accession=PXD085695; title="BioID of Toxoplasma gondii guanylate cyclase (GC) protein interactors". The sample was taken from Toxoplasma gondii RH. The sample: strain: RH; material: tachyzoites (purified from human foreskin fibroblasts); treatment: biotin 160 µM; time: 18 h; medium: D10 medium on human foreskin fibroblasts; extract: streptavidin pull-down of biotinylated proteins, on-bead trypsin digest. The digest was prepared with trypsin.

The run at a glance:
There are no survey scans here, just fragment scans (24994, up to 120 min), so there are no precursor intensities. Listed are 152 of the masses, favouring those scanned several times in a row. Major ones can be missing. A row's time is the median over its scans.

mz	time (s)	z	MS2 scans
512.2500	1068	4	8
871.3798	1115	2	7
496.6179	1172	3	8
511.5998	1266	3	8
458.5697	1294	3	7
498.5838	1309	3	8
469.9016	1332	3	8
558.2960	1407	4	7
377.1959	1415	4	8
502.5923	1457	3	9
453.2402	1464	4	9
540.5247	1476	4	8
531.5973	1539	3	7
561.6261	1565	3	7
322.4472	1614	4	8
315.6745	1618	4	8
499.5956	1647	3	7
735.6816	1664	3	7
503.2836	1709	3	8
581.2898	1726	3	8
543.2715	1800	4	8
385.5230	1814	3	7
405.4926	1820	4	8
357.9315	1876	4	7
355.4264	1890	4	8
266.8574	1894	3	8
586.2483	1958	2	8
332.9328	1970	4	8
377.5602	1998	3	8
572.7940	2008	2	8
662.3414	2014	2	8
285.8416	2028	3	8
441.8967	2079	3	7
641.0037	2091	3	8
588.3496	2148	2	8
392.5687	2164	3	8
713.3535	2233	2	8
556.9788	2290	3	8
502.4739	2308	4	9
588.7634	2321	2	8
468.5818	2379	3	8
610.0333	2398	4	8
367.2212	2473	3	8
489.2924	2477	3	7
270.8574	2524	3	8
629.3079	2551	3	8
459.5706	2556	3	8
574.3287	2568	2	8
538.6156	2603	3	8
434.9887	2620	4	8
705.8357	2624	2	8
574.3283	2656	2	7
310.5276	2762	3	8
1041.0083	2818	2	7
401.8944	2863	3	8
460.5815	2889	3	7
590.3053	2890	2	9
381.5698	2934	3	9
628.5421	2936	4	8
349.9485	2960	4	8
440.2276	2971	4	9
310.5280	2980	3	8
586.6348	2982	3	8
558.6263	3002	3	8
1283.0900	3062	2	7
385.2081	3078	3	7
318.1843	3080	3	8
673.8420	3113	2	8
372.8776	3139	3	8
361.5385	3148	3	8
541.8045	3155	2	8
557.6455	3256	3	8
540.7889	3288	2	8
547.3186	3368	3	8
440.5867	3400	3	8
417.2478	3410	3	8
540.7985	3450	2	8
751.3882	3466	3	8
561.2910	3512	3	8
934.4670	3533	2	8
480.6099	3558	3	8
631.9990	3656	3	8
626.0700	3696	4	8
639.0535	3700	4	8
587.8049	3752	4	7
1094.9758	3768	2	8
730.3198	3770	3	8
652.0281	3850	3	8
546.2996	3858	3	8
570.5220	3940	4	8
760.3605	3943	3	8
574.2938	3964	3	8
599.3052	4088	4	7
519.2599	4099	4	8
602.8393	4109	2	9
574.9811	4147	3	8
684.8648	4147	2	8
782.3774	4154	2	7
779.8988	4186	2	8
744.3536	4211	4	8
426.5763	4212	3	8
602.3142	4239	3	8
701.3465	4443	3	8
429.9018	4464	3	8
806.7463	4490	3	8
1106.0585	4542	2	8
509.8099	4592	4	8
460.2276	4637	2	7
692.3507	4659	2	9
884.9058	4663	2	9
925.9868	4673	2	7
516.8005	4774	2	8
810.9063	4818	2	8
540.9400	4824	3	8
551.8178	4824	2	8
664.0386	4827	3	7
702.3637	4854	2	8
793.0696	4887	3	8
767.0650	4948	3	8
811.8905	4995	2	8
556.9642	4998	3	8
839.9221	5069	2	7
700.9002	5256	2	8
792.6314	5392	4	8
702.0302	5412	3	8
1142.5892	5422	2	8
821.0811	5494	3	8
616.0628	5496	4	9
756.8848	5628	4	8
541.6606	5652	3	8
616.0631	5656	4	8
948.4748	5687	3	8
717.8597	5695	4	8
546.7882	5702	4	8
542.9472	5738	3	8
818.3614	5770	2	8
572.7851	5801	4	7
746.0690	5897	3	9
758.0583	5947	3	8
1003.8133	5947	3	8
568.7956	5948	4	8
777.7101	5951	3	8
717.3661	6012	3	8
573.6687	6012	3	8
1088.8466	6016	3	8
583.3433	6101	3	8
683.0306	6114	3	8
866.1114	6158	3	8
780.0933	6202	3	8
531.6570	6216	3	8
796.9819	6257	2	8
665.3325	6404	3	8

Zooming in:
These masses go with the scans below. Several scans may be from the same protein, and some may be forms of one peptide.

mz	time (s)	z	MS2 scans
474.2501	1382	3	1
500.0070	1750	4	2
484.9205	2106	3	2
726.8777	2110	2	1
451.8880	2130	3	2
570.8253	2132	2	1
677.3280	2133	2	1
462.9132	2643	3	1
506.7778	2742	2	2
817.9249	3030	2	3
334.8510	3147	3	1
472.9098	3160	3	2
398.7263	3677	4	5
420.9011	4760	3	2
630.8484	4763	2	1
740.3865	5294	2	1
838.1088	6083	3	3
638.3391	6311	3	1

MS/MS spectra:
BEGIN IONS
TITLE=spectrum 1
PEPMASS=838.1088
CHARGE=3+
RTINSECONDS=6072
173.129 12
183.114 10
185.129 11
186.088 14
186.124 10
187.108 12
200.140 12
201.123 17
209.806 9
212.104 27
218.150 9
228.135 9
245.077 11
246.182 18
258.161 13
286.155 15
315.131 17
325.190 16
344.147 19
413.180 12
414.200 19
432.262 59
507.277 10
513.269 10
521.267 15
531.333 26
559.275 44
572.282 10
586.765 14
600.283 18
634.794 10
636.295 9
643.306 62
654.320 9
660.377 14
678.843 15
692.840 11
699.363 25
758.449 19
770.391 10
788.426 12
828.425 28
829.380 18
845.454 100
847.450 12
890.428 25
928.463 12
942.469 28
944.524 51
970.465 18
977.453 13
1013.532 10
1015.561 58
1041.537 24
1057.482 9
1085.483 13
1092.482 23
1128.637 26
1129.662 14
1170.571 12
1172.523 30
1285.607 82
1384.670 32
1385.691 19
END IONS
Best candidate: ISDQRVENVEDVLAVGQEVWVK
Assignment confidence: 0.99
Protein: S1 RNA-binding domain containing protein (BN1205_009410, B9PVI9)
Explained peaks:
| m/z | ion |
|---|---|
| 173.129 | a2 |
| 183.114 | b2-18 |
| 185.129 | int. LA |
| 186.088 | int. GQ |
| 201.123 | b2 |
| 228.135 | int. AVG |
| 245.077 | int. ED |
| 246.182 | y2 |
| 258.161 | int. VW-28 |
| 286.155 | int. VW |
| 315.131 | int. GQE |
| 344.147 | int. VED |
| 414.200 | int. VGQE |
| 432.262 | y3 |
| 521.267 | b9(2+) |
| 531.333 | y4 |
| 634.794 | b11-17(2+) |
| 643.306 | b11(2+) |
| 660.377 | y5 |
| 692.840 | b12(2+) |
| 788.426 | y6 |
| 828.425 | b7 |
| 845.454 | y7 |
| 942.469 | b8 |
| 944.524 | y8 |
| 1015.561 | y9 |
| 1041.537 | b9 |
| 1128.637 | y10 |
| 1170.571 | b10 |
| 1285.607 | b11 |
| 1384.670 | b12 |

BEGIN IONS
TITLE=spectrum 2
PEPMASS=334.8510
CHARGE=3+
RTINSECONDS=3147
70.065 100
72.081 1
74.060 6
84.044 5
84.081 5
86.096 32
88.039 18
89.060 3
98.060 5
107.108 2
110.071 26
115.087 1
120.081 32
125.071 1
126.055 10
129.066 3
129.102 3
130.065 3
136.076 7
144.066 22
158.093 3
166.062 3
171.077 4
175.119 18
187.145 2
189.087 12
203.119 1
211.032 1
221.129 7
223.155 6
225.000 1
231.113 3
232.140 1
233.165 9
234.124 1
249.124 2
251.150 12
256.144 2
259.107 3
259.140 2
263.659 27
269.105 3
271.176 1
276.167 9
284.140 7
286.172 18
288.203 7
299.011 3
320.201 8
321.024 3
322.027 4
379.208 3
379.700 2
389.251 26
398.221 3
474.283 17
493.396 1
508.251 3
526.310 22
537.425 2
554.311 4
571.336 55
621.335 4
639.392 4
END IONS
Best candidate: DTFLHLTR
Assignment confidence: 0.99
Protein: Putative small GTPase Rab2 (BN1205_096060, B9PK50)
Explained peaks:
| m/z | ion |
|---|---|
| 74.060 | immonium T |
| 86.096 | immonium L/I |
| 88.039 | a1 |
| 110.071 | immonium H |
| 120.081 | immonium F |
| 158.093 | y1-17 |
| 175.119 | y1 |
| 189.087 | a2 |
| 259.140 | y2-17 |
| 263.659 | y4(2+) |
| 276.167 | y2 |
| 320.201 | y5(2+) |
| 389.251 | y3 |
| 398.221 | int. FLH |
| 526.310 | y4 |
| 639.392 | y5 |

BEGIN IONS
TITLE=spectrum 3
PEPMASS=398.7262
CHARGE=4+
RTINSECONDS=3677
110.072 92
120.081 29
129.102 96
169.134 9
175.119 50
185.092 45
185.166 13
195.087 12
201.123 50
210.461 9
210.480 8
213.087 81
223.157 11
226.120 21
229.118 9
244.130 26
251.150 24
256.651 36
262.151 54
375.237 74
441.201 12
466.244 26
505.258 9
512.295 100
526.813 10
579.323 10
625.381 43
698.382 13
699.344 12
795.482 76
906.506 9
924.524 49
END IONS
Best candidate: VPDLDKEGLLHISR
Assignment confidence: 0.99
Protein: S1 RNA-binding domain containing protein (BN1205_009410, B9PVI9)
Explained peaks:
| m/z | ion |
|---|---|
| 110.072 | immonium H |
| 169.134 | a2 |
| 175.119 | y1 |
| 185.092 | int. PD-28 |
| 201.123 | int. IS |
| 213.087 | int. PD |
| 223.157 | int. LH-28 |
| 229.118 | int. DL |
| 244.130 | int. DK |
| 251.150 | int. LH |
| 256.651 | y4(2+) |
| 262.151 | y2 |
| 375.237 | y3 |
| 441.201 | int. PDLD |
| 512.295 | y4 |
| 526.813 | y9(2+) |
| 625.381 | y5 |
| 698.382 | y12(2+) |
| 795.482 | y7 |
| 906.506 | y8-18 |
| 924.524 | y8 |

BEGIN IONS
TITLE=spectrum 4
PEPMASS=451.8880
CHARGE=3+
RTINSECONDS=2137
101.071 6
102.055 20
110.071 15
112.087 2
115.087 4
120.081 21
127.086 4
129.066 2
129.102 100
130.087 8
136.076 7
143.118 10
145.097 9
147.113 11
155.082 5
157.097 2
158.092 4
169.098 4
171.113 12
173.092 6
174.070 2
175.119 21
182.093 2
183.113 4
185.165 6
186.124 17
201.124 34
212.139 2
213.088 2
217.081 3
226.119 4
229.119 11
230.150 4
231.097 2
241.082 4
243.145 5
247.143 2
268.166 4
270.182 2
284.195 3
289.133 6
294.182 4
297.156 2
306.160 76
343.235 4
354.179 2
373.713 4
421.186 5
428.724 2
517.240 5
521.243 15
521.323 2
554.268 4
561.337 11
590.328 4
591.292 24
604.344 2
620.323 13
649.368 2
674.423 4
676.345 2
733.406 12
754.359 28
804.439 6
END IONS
Best candidate: VEEGGKYGLDMR
Assignment confidence: 0.99
Protein: S1 RNA-binding domain containing protein (BN1205_009410, B9PVI9)
Explained peaks:
| m/z | ion |
|---|---|
| 102.055 | immonium E |
| 112.087 | immonium R-17 |
| 136.076 | immonium Y |
| 158.092 | y1-17 |
| 175.119 | y1 |
| 201.124 | a2 |
| 229.119 | b2 |
| 243.145 | int. GGK |
| 289.133 | y2-17 |
| 306.160 | y2 |
| 421.186 | y3 |
| 517.240 | y4-17 |
| 554.268 | y10-18(2+) |
| 591.292 | y5 |
| 754.359 | y6 |

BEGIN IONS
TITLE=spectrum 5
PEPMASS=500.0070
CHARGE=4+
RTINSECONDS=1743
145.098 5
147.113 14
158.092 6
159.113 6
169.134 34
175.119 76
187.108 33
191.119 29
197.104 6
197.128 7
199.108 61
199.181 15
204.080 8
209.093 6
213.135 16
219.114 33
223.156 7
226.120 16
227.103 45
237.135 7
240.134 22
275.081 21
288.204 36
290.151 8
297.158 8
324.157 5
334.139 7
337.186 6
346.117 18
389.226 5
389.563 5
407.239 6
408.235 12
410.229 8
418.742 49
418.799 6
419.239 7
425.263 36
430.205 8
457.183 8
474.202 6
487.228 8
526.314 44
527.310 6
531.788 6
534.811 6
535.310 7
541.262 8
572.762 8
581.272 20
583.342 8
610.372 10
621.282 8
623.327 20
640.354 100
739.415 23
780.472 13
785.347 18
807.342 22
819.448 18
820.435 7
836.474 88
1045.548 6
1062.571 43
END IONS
Best candidate: KNC[Carbamidomethyl]AFGEKPEPVNTHLR
Assignment confidence: 0.99
Protein: 40S ribosomal protein S15, putative (BN1205_034990, B9PSN8)
Explained peaks:
| m/z | ion |
|---|---|
| 158.092 | y1-17 |
| 169.134 | int. PV-28 |
| 175.119 | y1 |
| 191.119 | int. AF-28 |
| 197.128 | int. PV |
| 199.108 | int. PE-28 |
| 209.093 | int. PE-18 |
| 213.135 | y3(2+) |
| 219.114 | int. AF |
| 226.120 | b2-17 |
| 227.103 | int. PE |
| 275.081 | int. NC[Carbamidomethyl] |
| 288.204 | y2 |
| 324.157 | int. PEP |
| 334.139 | int. FGE |
| 346.117 | int. NC[Carbamidomethyl]A |
| 408.235 | y3-17 |
| 410.229 | y7-17(2+) |
| 418.742 | y7(2+) |
| 425.263 | y3 |
| 457.183 | b4-17 |
| 526.314 | y4 |
| 531.788 | y9(2+) |
| 572.762 | b10-17(2+) |
| 581.272 | b10(2+) |
| 621.282 | b5 |
| 623.327 | y5-17 |
| 640.354 | y5 |
| 739.415 | y6 |
| 807.342 | b7 |
| 819.448 | y7-17 |
| 836.474 | y7 |
| 1045.548 | y9-17 |
| 1062.571 | y9 |

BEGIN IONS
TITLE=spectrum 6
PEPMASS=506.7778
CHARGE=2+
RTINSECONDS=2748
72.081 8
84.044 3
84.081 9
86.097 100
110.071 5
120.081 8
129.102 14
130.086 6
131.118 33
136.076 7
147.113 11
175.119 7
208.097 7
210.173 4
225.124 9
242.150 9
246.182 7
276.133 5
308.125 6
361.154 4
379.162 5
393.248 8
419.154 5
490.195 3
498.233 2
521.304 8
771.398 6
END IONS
Best candidate: LQSYGAFVK
Assignment confidence: 0.99
Protein: S1 RNA-binding domain containing protein (BN1205_009410, B9PVI9)
Explained peaks:
| m/z | ion |
|---|---|
| 72.081 | immonium V |
| 84.044 | immonium Q-17 |
| 84.081 | immonium K-17 |
| 86.097 | immonium L/I |
| 120.081 | immonium F |
| 129.102 | y1-18 |
| 130.086 | y1-17 |
| 136.076 | immonium Y |
| 147.113 | y1 |
| 225.124 | b2-17 |
| 242.150 | b2 |
| 246.182 | y2 |
| 276.133 | int. GAF |
| 308.125 | int. SYG |
| 379.162 | int. QSY |
| 393.248 | y3 |
| 521.304 | y5 |
| 771.398 | y7 |

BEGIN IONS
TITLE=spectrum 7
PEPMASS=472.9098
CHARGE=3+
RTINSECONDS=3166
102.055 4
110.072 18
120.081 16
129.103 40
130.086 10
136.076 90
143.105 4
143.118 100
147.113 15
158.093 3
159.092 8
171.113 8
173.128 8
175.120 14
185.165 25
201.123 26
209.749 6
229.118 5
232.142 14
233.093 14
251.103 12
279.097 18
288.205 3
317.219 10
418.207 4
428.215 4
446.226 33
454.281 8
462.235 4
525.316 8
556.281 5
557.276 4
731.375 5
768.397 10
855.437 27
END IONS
Best candidate: GIYDLSNEAHGIK
Assignment confidence: 0.99
Protein: Putative small GTPase Rab2 (BN1205_096060, B9PK50)
Explained peaks:
| m/z | ion |
|---|---|
| 102.055 | immonium E |
| 110.072 | immonium H |
| 129.103 | y1-18 |
| 130.086 | y1-17 |
| 136.076 | immonium Y |
| 143.118 | a2 |
| 147.113 | y1 |
| 171.113 | b2 |
| 173.128 | int. LS-28 |
| 201.123 | int. LS |
| 229.118 | int. DL |
| 251.103 | int. YD-28 |
| 279.097 | int. YD |
| 317.219 | y3 |
| 428.215 | y8(2+) |
| 454.281 | y4 |
| 525.316 | y5 |
| 768.397 | y7 |
| 855.437 | y8 |

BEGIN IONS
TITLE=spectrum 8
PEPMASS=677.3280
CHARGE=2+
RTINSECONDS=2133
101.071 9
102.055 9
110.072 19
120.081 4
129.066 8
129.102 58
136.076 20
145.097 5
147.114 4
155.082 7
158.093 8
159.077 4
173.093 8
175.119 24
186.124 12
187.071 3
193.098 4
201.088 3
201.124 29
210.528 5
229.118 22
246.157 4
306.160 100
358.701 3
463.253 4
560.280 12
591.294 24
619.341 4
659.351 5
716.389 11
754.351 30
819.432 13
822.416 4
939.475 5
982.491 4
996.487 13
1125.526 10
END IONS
Same neutral mass as scan 4, at another charge and at about the same time. Recurring here: that scan's b2, y1, y2, y5 and y6.
Best candidate: VEEGGKYGLDMR
Assignment confidence: 0.99
Protein: S1 RNA-binding domain containing protein (BN1205_009410, B9PVI9)
Explained peaks:
| m/z | ion |
|---|---|
| 102.055 | immonium E |
| 136.076 | immonium Y |
| 158.093 | y1-17 |
| 159.077 | int. EG-28 |
| 175.119 | y1 |
| 186.124 | int. GK |
| 187.071 | int. EG |
| 201.124 | a2 |
| 229.118 | b2 |
| 306.160 | y2 |
| 591.294 | y5 |
| 754.351 | y6 |
| 939.475 | y8 |
| 996.487 | y9 |
| 1125.526 | y10 |

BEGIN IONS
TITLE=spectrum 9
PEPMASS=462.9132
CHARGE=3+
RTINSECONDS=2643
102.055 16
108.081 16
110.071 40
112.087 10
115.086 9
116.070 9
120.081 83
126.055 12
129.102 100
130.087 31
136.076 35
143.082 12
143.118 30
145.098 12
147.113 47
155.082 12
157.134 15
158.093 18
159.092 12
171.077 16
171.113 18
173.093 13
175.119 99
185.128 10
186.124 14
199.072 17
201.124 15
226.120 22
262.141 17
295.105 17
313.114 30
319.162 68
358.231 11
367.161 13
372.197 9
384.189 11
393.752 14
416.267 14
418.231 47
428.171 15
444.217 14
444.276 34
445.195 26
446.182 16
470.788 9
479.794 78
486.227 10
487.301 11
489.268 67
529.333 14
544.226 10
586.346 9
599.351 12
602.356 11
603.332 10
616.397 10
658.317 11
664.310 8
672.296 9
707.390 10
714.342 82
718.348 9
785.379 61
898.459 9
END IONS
Best candidate: LDRVDDALAVGDK
Assignment confidence: 0.99
Protein: S1 RNA-binding domain containing protein (BN1205_009410, B9PVI9)
Explained peaks:
| m/z | ion |
|---|---|
| 112.087 | immonium R-17 |
| 129.102 | y1-18 |
| 130.087 | y1-17 |
| 147.113 | y1 |
| 201.124 | a2 |
| 262.141 | y2 |
| 319.162 | y3 |
| 384.189 | b7-18(2+) |
| 418.231 | y4 |
| 489.268 | y5 |
| 602.356 | y6 |
| 714.342 | b6 |
| 785.379 | b7 |
| 898.459 | b8 |

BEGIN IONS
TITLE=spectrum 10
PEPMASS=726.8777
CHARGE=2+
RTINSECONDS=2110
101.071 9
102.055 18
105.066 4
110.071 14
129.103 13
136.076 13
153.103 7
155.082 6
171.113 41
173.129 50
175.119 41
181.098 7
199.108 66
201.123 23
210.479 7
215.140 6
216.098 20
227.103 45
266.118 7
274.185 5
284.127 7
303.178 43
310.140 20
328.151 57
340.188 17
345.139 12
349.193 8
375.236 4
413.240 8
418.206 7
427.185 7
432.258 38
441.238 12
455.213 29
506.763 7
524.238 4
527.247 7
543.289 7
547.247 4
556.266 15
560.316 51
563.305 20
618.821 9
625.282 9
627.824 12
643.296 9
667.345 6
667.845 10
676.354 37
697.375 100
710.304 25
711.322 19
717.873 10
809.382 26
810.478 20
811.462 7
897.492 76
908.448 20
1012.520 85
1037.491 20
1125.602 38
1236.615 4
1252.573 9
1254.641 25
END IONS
Best candidate: TPELDSIHQGTVR
Assignment confidence: 0.99
Protein: S1 RNA-binding domain containing protein (BN1205_009410, B9PVI9)
Explained peaks:
| m/z | ion |
|---|---|
| 101.071 | immonium Q |
| 102.055 | immonium E |
| 110.071 | immonium H |
| 171.113 | a2 |
| 173.129 | int. SI-28 |
| 175.119 | y1 |
| 181.098 | b2-18 |
| 199.108 | b2 |
| 201.123 | int. SI |
| 227.103 | int. PE |
| 274.185 | y2 |
| 310.140 | b3-18 |
| 328.151 | b3 |
| 340.188 | y6-18(2+) |
| 349.193 | y6(2+) |
| 375.236 | y3 |
| 413.240 | a4 |
| 432.258 | y4 |
| 441.238 | b4 |
| 455.213 | int. PELD |
| 506.763 | y9(2+) |
| 543.289 | y5-17 |
| 556.266 | b5 |
| 560.316 | y5 |
| 563.305 | y10(2+) |
| 618.821 | y11-18(2+) |
| 625.282 | b6-18 |
| 627.824 | y11(2+) |
| 643.296 | b6 |
| 667.345 | y12-18(2+) |
| 667.845 | y12-17(2+) |
| 676.354 | y12(2+) |
| 697.375 | y6 |
| 717.873 | prec-18(2+) |
| 897.492 | y8 |
| 1012.520 | y9 |
| 1125.602 | y10 |
| 1254.641 | y11 |

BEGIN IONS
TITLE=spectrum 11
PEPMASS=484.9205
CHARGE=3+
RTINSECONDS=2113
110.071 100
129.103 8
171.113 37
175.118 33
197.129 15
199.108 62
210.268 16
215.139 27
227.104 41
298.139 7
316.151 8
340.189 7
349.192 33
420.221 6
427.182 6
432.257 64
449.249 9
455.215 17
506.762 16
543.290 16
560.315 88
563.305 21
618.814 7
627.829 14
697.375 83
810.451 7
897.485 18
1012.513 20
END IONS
Same neutral mass as scan 10, at another charge and at about the same time. The peaks in common include scan 10's y5, y6, y6(2+), y8, y9, y9(2+), y10(2+) and y11(2+).
Best candidate: TPELDSIHQGTVR
Assignment confidence: 0.99
Protein: S1 RNA-binding domain containing protein (BN1205_009410, B9PVI9)
Explained peaks:
| m/z | ion |
|---|---|
| 110.071 | immonium H |
| 171.113 | a2 |
| 175.118 | y1 |
| 199.108 | b2 |
| 227.104 | int. PE |
| 298.139 | int. LDS-18 |
| 316.151 | int. LDS |
| 340.189 | y6-18(2+) |
| 349.192 | y6(2+) |
| 432.257 | y4 |
| 449.249 | y8(2+) |
| 455.215 | int. PELD |
| 506.762 | y9(2+) |
| 543.290 | y5-17 |
| 560.315 | y5 |
| 563.305 | y10(2+) |
| 618.814 | y11-18(2+) |
| 627.829 | y11(2+) |
| 697.375 | y6 |
| 810.451 | y7 |
| 897.485 | y8 |
| 1012.513 | y9 |

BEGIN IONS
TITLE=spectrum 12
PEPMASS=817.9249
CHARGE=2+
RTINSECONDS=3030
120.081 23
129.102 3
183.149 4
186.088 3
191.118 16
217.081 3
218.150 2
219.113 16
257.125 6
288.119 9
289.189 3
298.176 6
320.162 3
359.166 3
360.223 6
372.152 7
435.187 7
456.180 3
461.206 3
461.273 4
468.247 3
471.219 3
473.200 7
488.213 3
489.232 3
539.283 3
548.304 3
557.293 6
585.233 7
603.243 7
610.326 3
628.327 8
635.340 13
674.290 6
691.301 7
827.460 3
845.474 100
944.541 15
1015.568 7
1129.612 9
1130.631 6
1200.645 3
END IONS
Best candidate: FATDANAVPISSTAAAK
Assignment confidence: 0.99
Protein: S1 RNA-binding domain containing protein (BN1205_009410, B9PVI9)
Explained peaks:
| m/z | ion |
|---|---|
| 120.081 | immonium F |
| 129.102 | y1-18 |
| 186.088 | int. AN |
| 191.118 | a2 |
| 217.081 | int. TD |
| 218.150 | y2 |
| 219.113 | b2 |
| 257.125 | int. ANA |
| 288.119 | int. ATD |
| 289.189 | y3 |
| 298.176 | int. PIS |
| 320.162 | b3 |
| 360.223 | y4 |
| 372.152 | int. DANA |
| 435.187 | b4 |
| 461.273 | y5 |
| 488.213 | b5-18 |
| 548.304 | y6 |
| 557.293 | int. PISSTA |
| 603.243 | b6-17 |
| 635.340 | y7 |
| 674.290 | b7-17 |
| 691.301 | b7 |
| 827.460 | y9-18 |
| 845.474 | y9 |
| 944.541 | y10 |
| 1015.568 | y11 |
| 1129.612 | y12 |
| 1200.645 | y13 |

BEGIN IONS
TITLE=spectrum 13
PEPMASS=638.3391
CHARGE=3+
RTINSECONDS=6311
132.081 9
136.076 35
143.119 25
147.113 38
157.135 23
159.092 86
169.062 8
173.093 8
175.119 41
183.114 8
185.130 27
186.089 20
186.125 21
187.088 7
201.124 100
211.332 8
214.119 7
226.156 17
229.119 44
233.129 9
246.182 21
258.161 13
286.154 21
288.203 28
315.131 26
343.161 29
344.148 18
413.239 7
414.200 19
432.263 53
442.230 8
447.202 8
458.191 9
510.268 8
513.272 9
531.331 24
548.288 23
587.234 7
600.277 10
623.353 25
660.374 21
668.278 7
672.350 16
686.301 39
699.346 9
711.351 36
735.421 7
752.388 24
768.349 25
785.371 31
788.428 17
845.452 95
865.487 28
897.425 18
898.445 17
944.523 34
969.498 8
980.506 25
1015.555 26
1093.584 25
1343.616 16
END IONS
Relative to scan 1, the neutral mass is about 599.31 Da lighter. Recurring here: scan 1's y2, y3, y4, y5, y6, y7, y8 and y9. Shifted by that mass: scan 1's b7 to 229.119 (b2 here), b8 to 343.161 (b3 here), b9 to 442.230 (b4 here), b11 to 686.301 (b6 here), b12 to 785.371 (b7 here).
Best candidate: VENVEDVLAVGQEVWVK
Assignment confidence: 0.99
Protein: S1 RNA-binding domain containing protein (BN1205_009410, B9PVI9)
Explained peaks:
| m/z | ion |
|---|---|
| 147.113 | y1 |
| 157.135 | int. LA-28 |
| 159.092 | immonium W |
| 185.130 | int. LA |
| 186.089 | int. GQ |
| 186.125 | int. NV-28 |
| 201.124 | a2 |
| 214.119 | int. NV |
| 229.119 | b2 |
| 246.182 | y2 |
| 258.161 | int. VW-28 |
| 286.154 | int. VW |
| 315.131 | int. GQE |
| 343.161 | b3 |
| 344.148 | int. VED |
| 414.200 | int. VGQE |
| 432.263 | y3 |
| 442.230 | b4 |
| 458.191 | int. NVED |
| 531.331 | y4 |
| 660.374 | y5 |
| 686.301 | b6 |
| 768.349 | b7-17 |
| 785.371 | b7 |
| 788.428 | y6 |
| 845.452 | y7 |
| 898.445 | b8 |
| 944.523 | y8 |
| 969.498 | b9 |
| 1015.555 | y9 |

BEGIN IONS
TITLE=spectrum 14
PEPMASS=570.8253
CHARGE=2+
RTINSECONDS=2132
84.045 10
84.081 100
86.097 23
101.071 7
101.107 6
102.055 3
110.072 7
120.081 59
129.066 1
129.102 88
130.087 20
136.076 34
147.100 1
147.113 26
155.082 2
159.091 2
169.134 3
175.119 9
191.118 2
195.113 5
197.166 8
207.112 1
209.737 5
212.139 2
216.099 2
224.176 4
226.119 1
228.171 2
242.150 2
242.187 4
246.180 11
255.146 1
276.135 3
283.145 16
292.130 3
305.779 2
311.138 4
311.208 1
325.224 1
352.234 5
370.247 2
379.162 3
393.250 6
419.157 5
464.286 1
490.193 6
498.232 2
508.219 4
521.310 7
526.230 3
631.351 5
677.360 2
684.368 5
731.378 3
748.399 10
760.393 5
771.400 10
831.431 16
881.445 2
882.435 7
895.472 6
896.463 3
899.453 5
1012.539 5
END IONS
Relative to scan 6, this peptide measures about 128.09 Da heavier. Recurring here: scan 6's y1, y2, y3, y5 and y7. Shifted by that mass: that scan's b2 to 370.247 (b3 here).
Best candidate: KLQSYGAFVK
Assignment confidence: 0.99
Protein: S1 RNA-binding domain containing protein (BN1205_009410, B9PVI9)
Explained peaks:
| m/z | ion |
|---|---|
| 84.045 | immonium Q-17 |
| 84.081 | immonium K-17 |
| 86.097 | immonium L/I |
| 101.071 | immonium Q |
| 101.107 | a1 |
| 120.081 | immonium F |
| 129.066 | int. GA |
| 129.102 | y1-18 |
| 130.087 | y1-17 |
| 136.076 | immonium Y |
| 147.113 | y1 |
| 216.099 | int. QS |
| 224.176 | b2-18 |
| 228.171 | y2-18 |
| 242.150 | int. LQ |
| 242.187 | b2 |
| 246.180 | y2 |
| 276.135 | int. GAF |
| 292.130 | int. YGA |
| 352.234 | b3-18 |
| 370.247 | b3 |
| 379.162 | int. QSY |
| 393.250 | y3 |
| 464.286 | y4 |
| 521.310 | y5 |
| 677.360 | b6 |
| 684.368 | y6 |
| 731.378 | b7-17 |
| 748.399 | b7 |
| 771.400 | y7 |
| 881.445 | y8-18 |
| 882.435 | y8-17 |
| 895.472 | b8 |
| 899.453 | y8 |
| 1012.539 | y9 |

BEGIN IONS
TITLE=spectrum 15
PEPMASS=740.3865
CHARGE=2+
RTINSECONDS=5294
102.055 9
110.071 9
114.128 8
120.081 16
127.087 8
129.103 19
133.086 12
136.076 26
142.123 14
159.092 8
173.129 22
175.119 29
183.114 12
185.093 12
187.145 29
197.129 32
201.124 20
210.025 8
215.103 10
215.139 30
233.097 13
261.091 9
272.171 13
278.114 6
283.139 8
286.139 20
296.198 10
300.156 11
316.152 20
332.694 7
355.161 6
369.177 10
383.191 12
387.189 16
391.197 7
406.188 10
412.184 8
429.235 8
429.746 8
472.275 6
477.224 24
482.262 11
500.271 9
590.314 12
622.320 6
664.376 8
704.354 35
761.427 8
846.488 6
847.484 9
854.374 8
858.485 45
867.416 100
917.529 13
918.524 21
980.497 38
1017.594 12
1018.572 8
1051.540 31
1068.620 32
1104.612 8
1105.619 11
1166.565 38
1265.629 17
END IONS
Best candidate: ITVDAIYNIACQR
Assignment confidence: 0.99
Protein: S1 RNA-binding domain containing protein (BN1205_009410, B9PVI9)
Explained peaks:
| m/z | ion |
|---|---|
| 136.076 | immonium Y |
| 173.129 | int. TV-28 |
| 175.119 | y1 |
| 183.114 | int. TV-18 |
| 187.145 | a2 |
| 197.129 | b2-18 |
| 201.124 | int. TV |
| 215.103 | int. VD |
| 215.139 | b2 |
| 278.114 | int. YN |
| 286.139 | int. VDA |
| 296.198 | b3-18 |
| 300.156 | int. DAI |
| 316.152 | int. TVD |
| 387.189 | int. TVDA |
| 391.197 | int. IYN |
| 406.188 | y3 |
| 429.235 | b4 |
| 472.275 | a5 |
| 477.224 | y4 |
| 482.262 | b5-18 |
| 500.271 | b5 |
| 590.314 | y5 |
| 704.354 | y6 |
| 867.416 | y7 |
| 980.497 | y8 |
| 1051.540 | y9 |
| 1166.565 | y10 |
| 1265.629 | y11 |

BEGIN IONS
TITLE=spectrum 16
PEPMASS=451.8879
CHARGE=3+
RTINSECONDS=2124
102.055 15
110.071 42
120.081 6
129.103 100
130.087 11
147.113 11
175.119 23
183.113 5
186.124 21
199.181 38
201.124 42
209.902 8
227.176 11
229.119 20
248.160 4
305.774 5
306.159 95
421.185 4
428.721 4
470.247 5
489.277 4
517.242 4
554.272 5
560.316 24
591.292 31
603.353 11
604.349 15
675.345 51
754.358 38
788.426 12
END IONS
The same precursor as scan 4 and at about the same time. Recurring here: scan 4's b2, y1, y2, y3, y5 and y6.
Best candidate: VEEGGKYGLDMR
Assignment confidence: 0.99
Protein: S1 RNA-binding domain containing protein (BN1205_009410, B9PVI9)
Explained peaks:
| m/z | ion |
|---|---|
| 102.055 | immonium E |
| 175.119 | y1 |
| 186.124 | int. GK |
| 201.124 | a2 |
| 229.119 | b2 |
| 306.159 | y2 |
| 421.185 | y3 |
| 470.247 | y8(2+) |
| 517.242 | y4-17 |
| 554.272 | y10-18(2+) |
| 591.292 | y5 |
| 754.358 | y6 |

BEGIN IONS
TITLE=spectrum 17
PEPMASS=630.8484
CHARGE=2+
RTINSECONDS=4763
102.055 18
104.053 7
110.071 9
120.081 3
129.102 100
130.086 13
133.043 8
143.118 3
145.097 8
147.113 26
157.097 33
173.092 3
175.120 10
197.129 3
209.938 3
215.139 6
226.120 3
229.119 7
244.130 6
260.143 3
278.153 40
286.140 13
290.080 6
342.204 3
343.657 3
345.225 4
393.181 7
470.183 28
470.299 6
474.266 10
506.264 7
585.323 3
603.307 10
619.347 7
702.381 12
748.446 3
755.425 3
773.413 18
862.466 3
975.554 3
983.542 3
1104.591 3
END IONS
Best candidate: GVELDKLLDMK
Assignment confidence: 0.99
Protein: 40S ribosomal protein S15, putative (BN1205_034990, B9PSN8)
Explained peaks:
| m/z | ion |
|---|---|
| 102.055 | immonium E |
| 104.053 | immonium M |
| 129.102 | a2 |
| 130.086 | y1-17 |
| 147.113 | y1 |
| 157.097 | b2 |
| 229.119 | int. VE |
| 244.130 | int. DK |
| 260.143 | y2-18 |
| 278.153 | y2 |
| 286.140 | b3 |
| 342.204 | int. VEL |
| 393.181 | y3 |
| 470.299 | int. LDKL |
| 506.264 | y4 |
| 619.347 | y5 |
| 755.425 | b7 |
| 862.466 | y7 |
| 975.554 | y8 |
| 983.542 | b9 |
| 1104.591 | y9 |
Apparently also in the isolation window: HSMNPFC[Carbamidomethyl]EIAVEEAVR (3+), giving y1 175.120, y3 345.225, b4 470.183, y4 474.266, y5 603.307, y6 702.381, y7 773.413

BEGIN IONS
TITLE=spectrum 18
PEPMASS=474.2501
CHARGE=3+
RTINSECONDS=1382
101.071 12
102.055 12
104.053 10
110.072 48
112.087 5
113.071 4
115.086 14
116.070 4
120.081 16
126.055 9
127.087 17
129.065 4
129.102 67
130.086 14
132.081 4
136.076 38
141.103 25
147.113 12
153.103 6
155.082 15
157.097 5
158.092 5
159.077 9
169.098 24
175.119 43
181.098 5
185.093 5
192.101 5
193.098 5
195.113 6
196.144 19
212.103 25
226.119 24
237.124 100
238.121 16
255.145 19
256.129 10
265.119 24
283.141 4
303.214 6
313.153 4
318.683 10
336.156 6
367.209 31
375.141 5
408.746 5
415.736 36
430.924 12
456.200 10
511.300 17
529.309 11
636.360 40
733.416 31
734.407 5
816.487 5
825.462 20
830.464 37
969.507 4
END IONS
Best candidate: TYASPAPPPQHVR
Assignment confidence: 0.99
Protein: Adaptor complexes medium subunit family protein (BN1205_024660, B6KJH0)
Explained peaks:
| m/z | ion |
|---|---|
| 101.071 | immonium Q |
| 110.072 | immonium H |
| 112.087 | immonium R-17 |
| 136.076 | immonium Y |
| 141.103 | int. PA-28 |
| 157.097 | int. SP-28 |
| 158.092 | y1-17 |
| 159.077 | int. AS |
| 169.098 | int. PA |
| 175.119 | y1 |
| 185.093 | int. SP |
| 195.113 | int. PP |
| 226.119 | int. PQ |
| 237.124 | a2 |
| 238.121 | int. ASP-18 |
| 256.129 | int. ASP |
| 265.119 | b2 |
| 318.683 | y5(2+) |
| 336.156 | b3 |
| 367.209 | y6(2+) |
| 415.736 | y7(2+) |
| 636.360 | y5 |
| 733.416 | y6 |
| 830.464 | y7 |

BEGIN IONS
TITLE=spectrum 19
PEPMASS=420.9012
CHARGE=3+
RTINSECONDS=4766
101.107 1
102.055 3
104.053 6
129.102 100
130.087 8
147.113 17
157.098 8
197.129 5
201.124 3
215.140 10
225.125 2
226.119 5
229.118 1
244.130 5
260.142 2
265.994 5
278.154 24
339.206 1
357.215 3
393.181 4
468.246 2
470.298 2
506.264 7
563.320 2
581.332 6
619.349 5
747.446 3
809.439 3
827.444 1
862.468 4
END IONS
The same neutral mass as scan 17, at another charge and at about the same time. Recurring here: that scan's b2, y1, y2, y3, y4, y5 and y7.
Best candidate: GVELDKLLDMK
Assignment confidence: 0.99
Protein: 40S ribosomal protein S15, putative (BN1205_034990, B9PSN8)
Explained peaks:
| m/z | ion |
|---|---|
| 101.107 | immonium K |
| 102.055 | immonium E |
| 104.053 | immonium M |
| 129.102 | a2 |
| 130.087 | y1-17 |
| 147.113 | y1 |
| 157.098 | b2 |
| 201.124 | int. VE-28 |
| 229.118 | int. VE |
| 244.130 | int. DK |
| 260.142 | y2-18 |
| 278.154 | y2 |
| 357.215 | int. LDK |
| 393.181 | y3 |
| 470.298 | int. LDKL |
| 506.264 | y4 |
| 619.349 | y5 |
| 747.446 | y6 |
| 862.468 | y7 |

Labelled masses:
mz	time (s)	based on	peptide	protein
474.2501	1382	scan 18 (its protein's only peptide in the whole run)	TYASPAPPPQHVR	Adaptor complexes medium subunit family protein (B6KJH0) (rests on one peptide)
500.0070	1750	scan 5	KNC[Carbamidomethyl]AFGEKPEPVNTHLR	40S ribosomal protein S15, putative (B9PSN8)
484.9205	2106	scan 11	TPELDSIHQGTVR	S1 RNA-binding domain containing protein (B9PVI9)
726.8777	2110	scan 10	TPELDSIHQGTVR	S1 RNA-binding domain containing protein (B9PVI9)
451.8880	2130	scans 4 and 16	VEEGGKYGLDMR	S1 RNA-binding domain containing protein (B9PVI9)
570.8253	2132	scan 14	KLQSYGAFVK	S1 RNA-binding domain containing protein (B9PVI9)
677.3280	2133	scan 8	VEEGGKYGLDMR	S1 RNA-binding domain containing protein (B9PVI9)
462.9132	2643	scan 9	LDRVDDALAVGDK	S1 RNA-binding domain containing protein (B9PVI9)
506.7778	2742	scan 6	LQSYGAFVK	S1 RNA-binding domain containing protein (B9PVI9)
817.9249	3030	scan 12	FATDANAVPISSTAAAK	S1 RNA-binding domain containing protein (B9PVI9)
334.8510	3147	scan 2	DTFLHLTR	Putative small GTPase Rab2 (B9PK50)
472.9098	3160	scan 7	GIYDLSNEAHGIK	Putative small GTPase Rab2 (B9PK50)
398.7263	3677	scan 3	VPDLDKEGLLHISR	S1 RNA-binding domain containing protein (B9PVI9)
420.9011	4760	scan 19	GVELDKLLDMK	40S ribosomal protein S15, putative (B9PSN8)
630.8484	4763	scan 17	GVELDKLLDMK	40S ribosomal protein S15, putative (B9PSN8)
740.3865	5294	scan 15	ITVDAIYNIACQR	S1 RNA-binding domain containing protein (B9PVI9)
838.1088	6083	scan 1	ISDQRVENVEDVLAVGQEVWVK	S1 RNA-binding domain containing protein (B9PVI9)
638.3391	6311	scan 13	VENVEDVLAVGQEVWVK	S1 RNA-binding domain containing protein (B9PVI9)

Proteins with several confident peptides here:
- Scans 1, 3, 4, 6, 8, 9, 10, 11, 12, 13, 14, 15 and 16: 10 peptides of S1 RNA-binding domain containing protein (BN1205_009410, B9PVI9). These scans cover residues 41-86, 128-140, 170-182, 190-201, 232-244 and 284-300 of its 378 residues.
- Scans 2 and 7: 2 peptides of Putative small GTPase Rab2 (BN1205_096060, B9PK50). These scans cover residues 93-100 and 174-186 of its 214 residues.
- Scans 5, 17 and 19: 2 peptides of 40S ribosomal protein S15, putative (BN1205_034990, B9PSN8). These scans cover residues 24-34 and 70-86 of its 150 residues.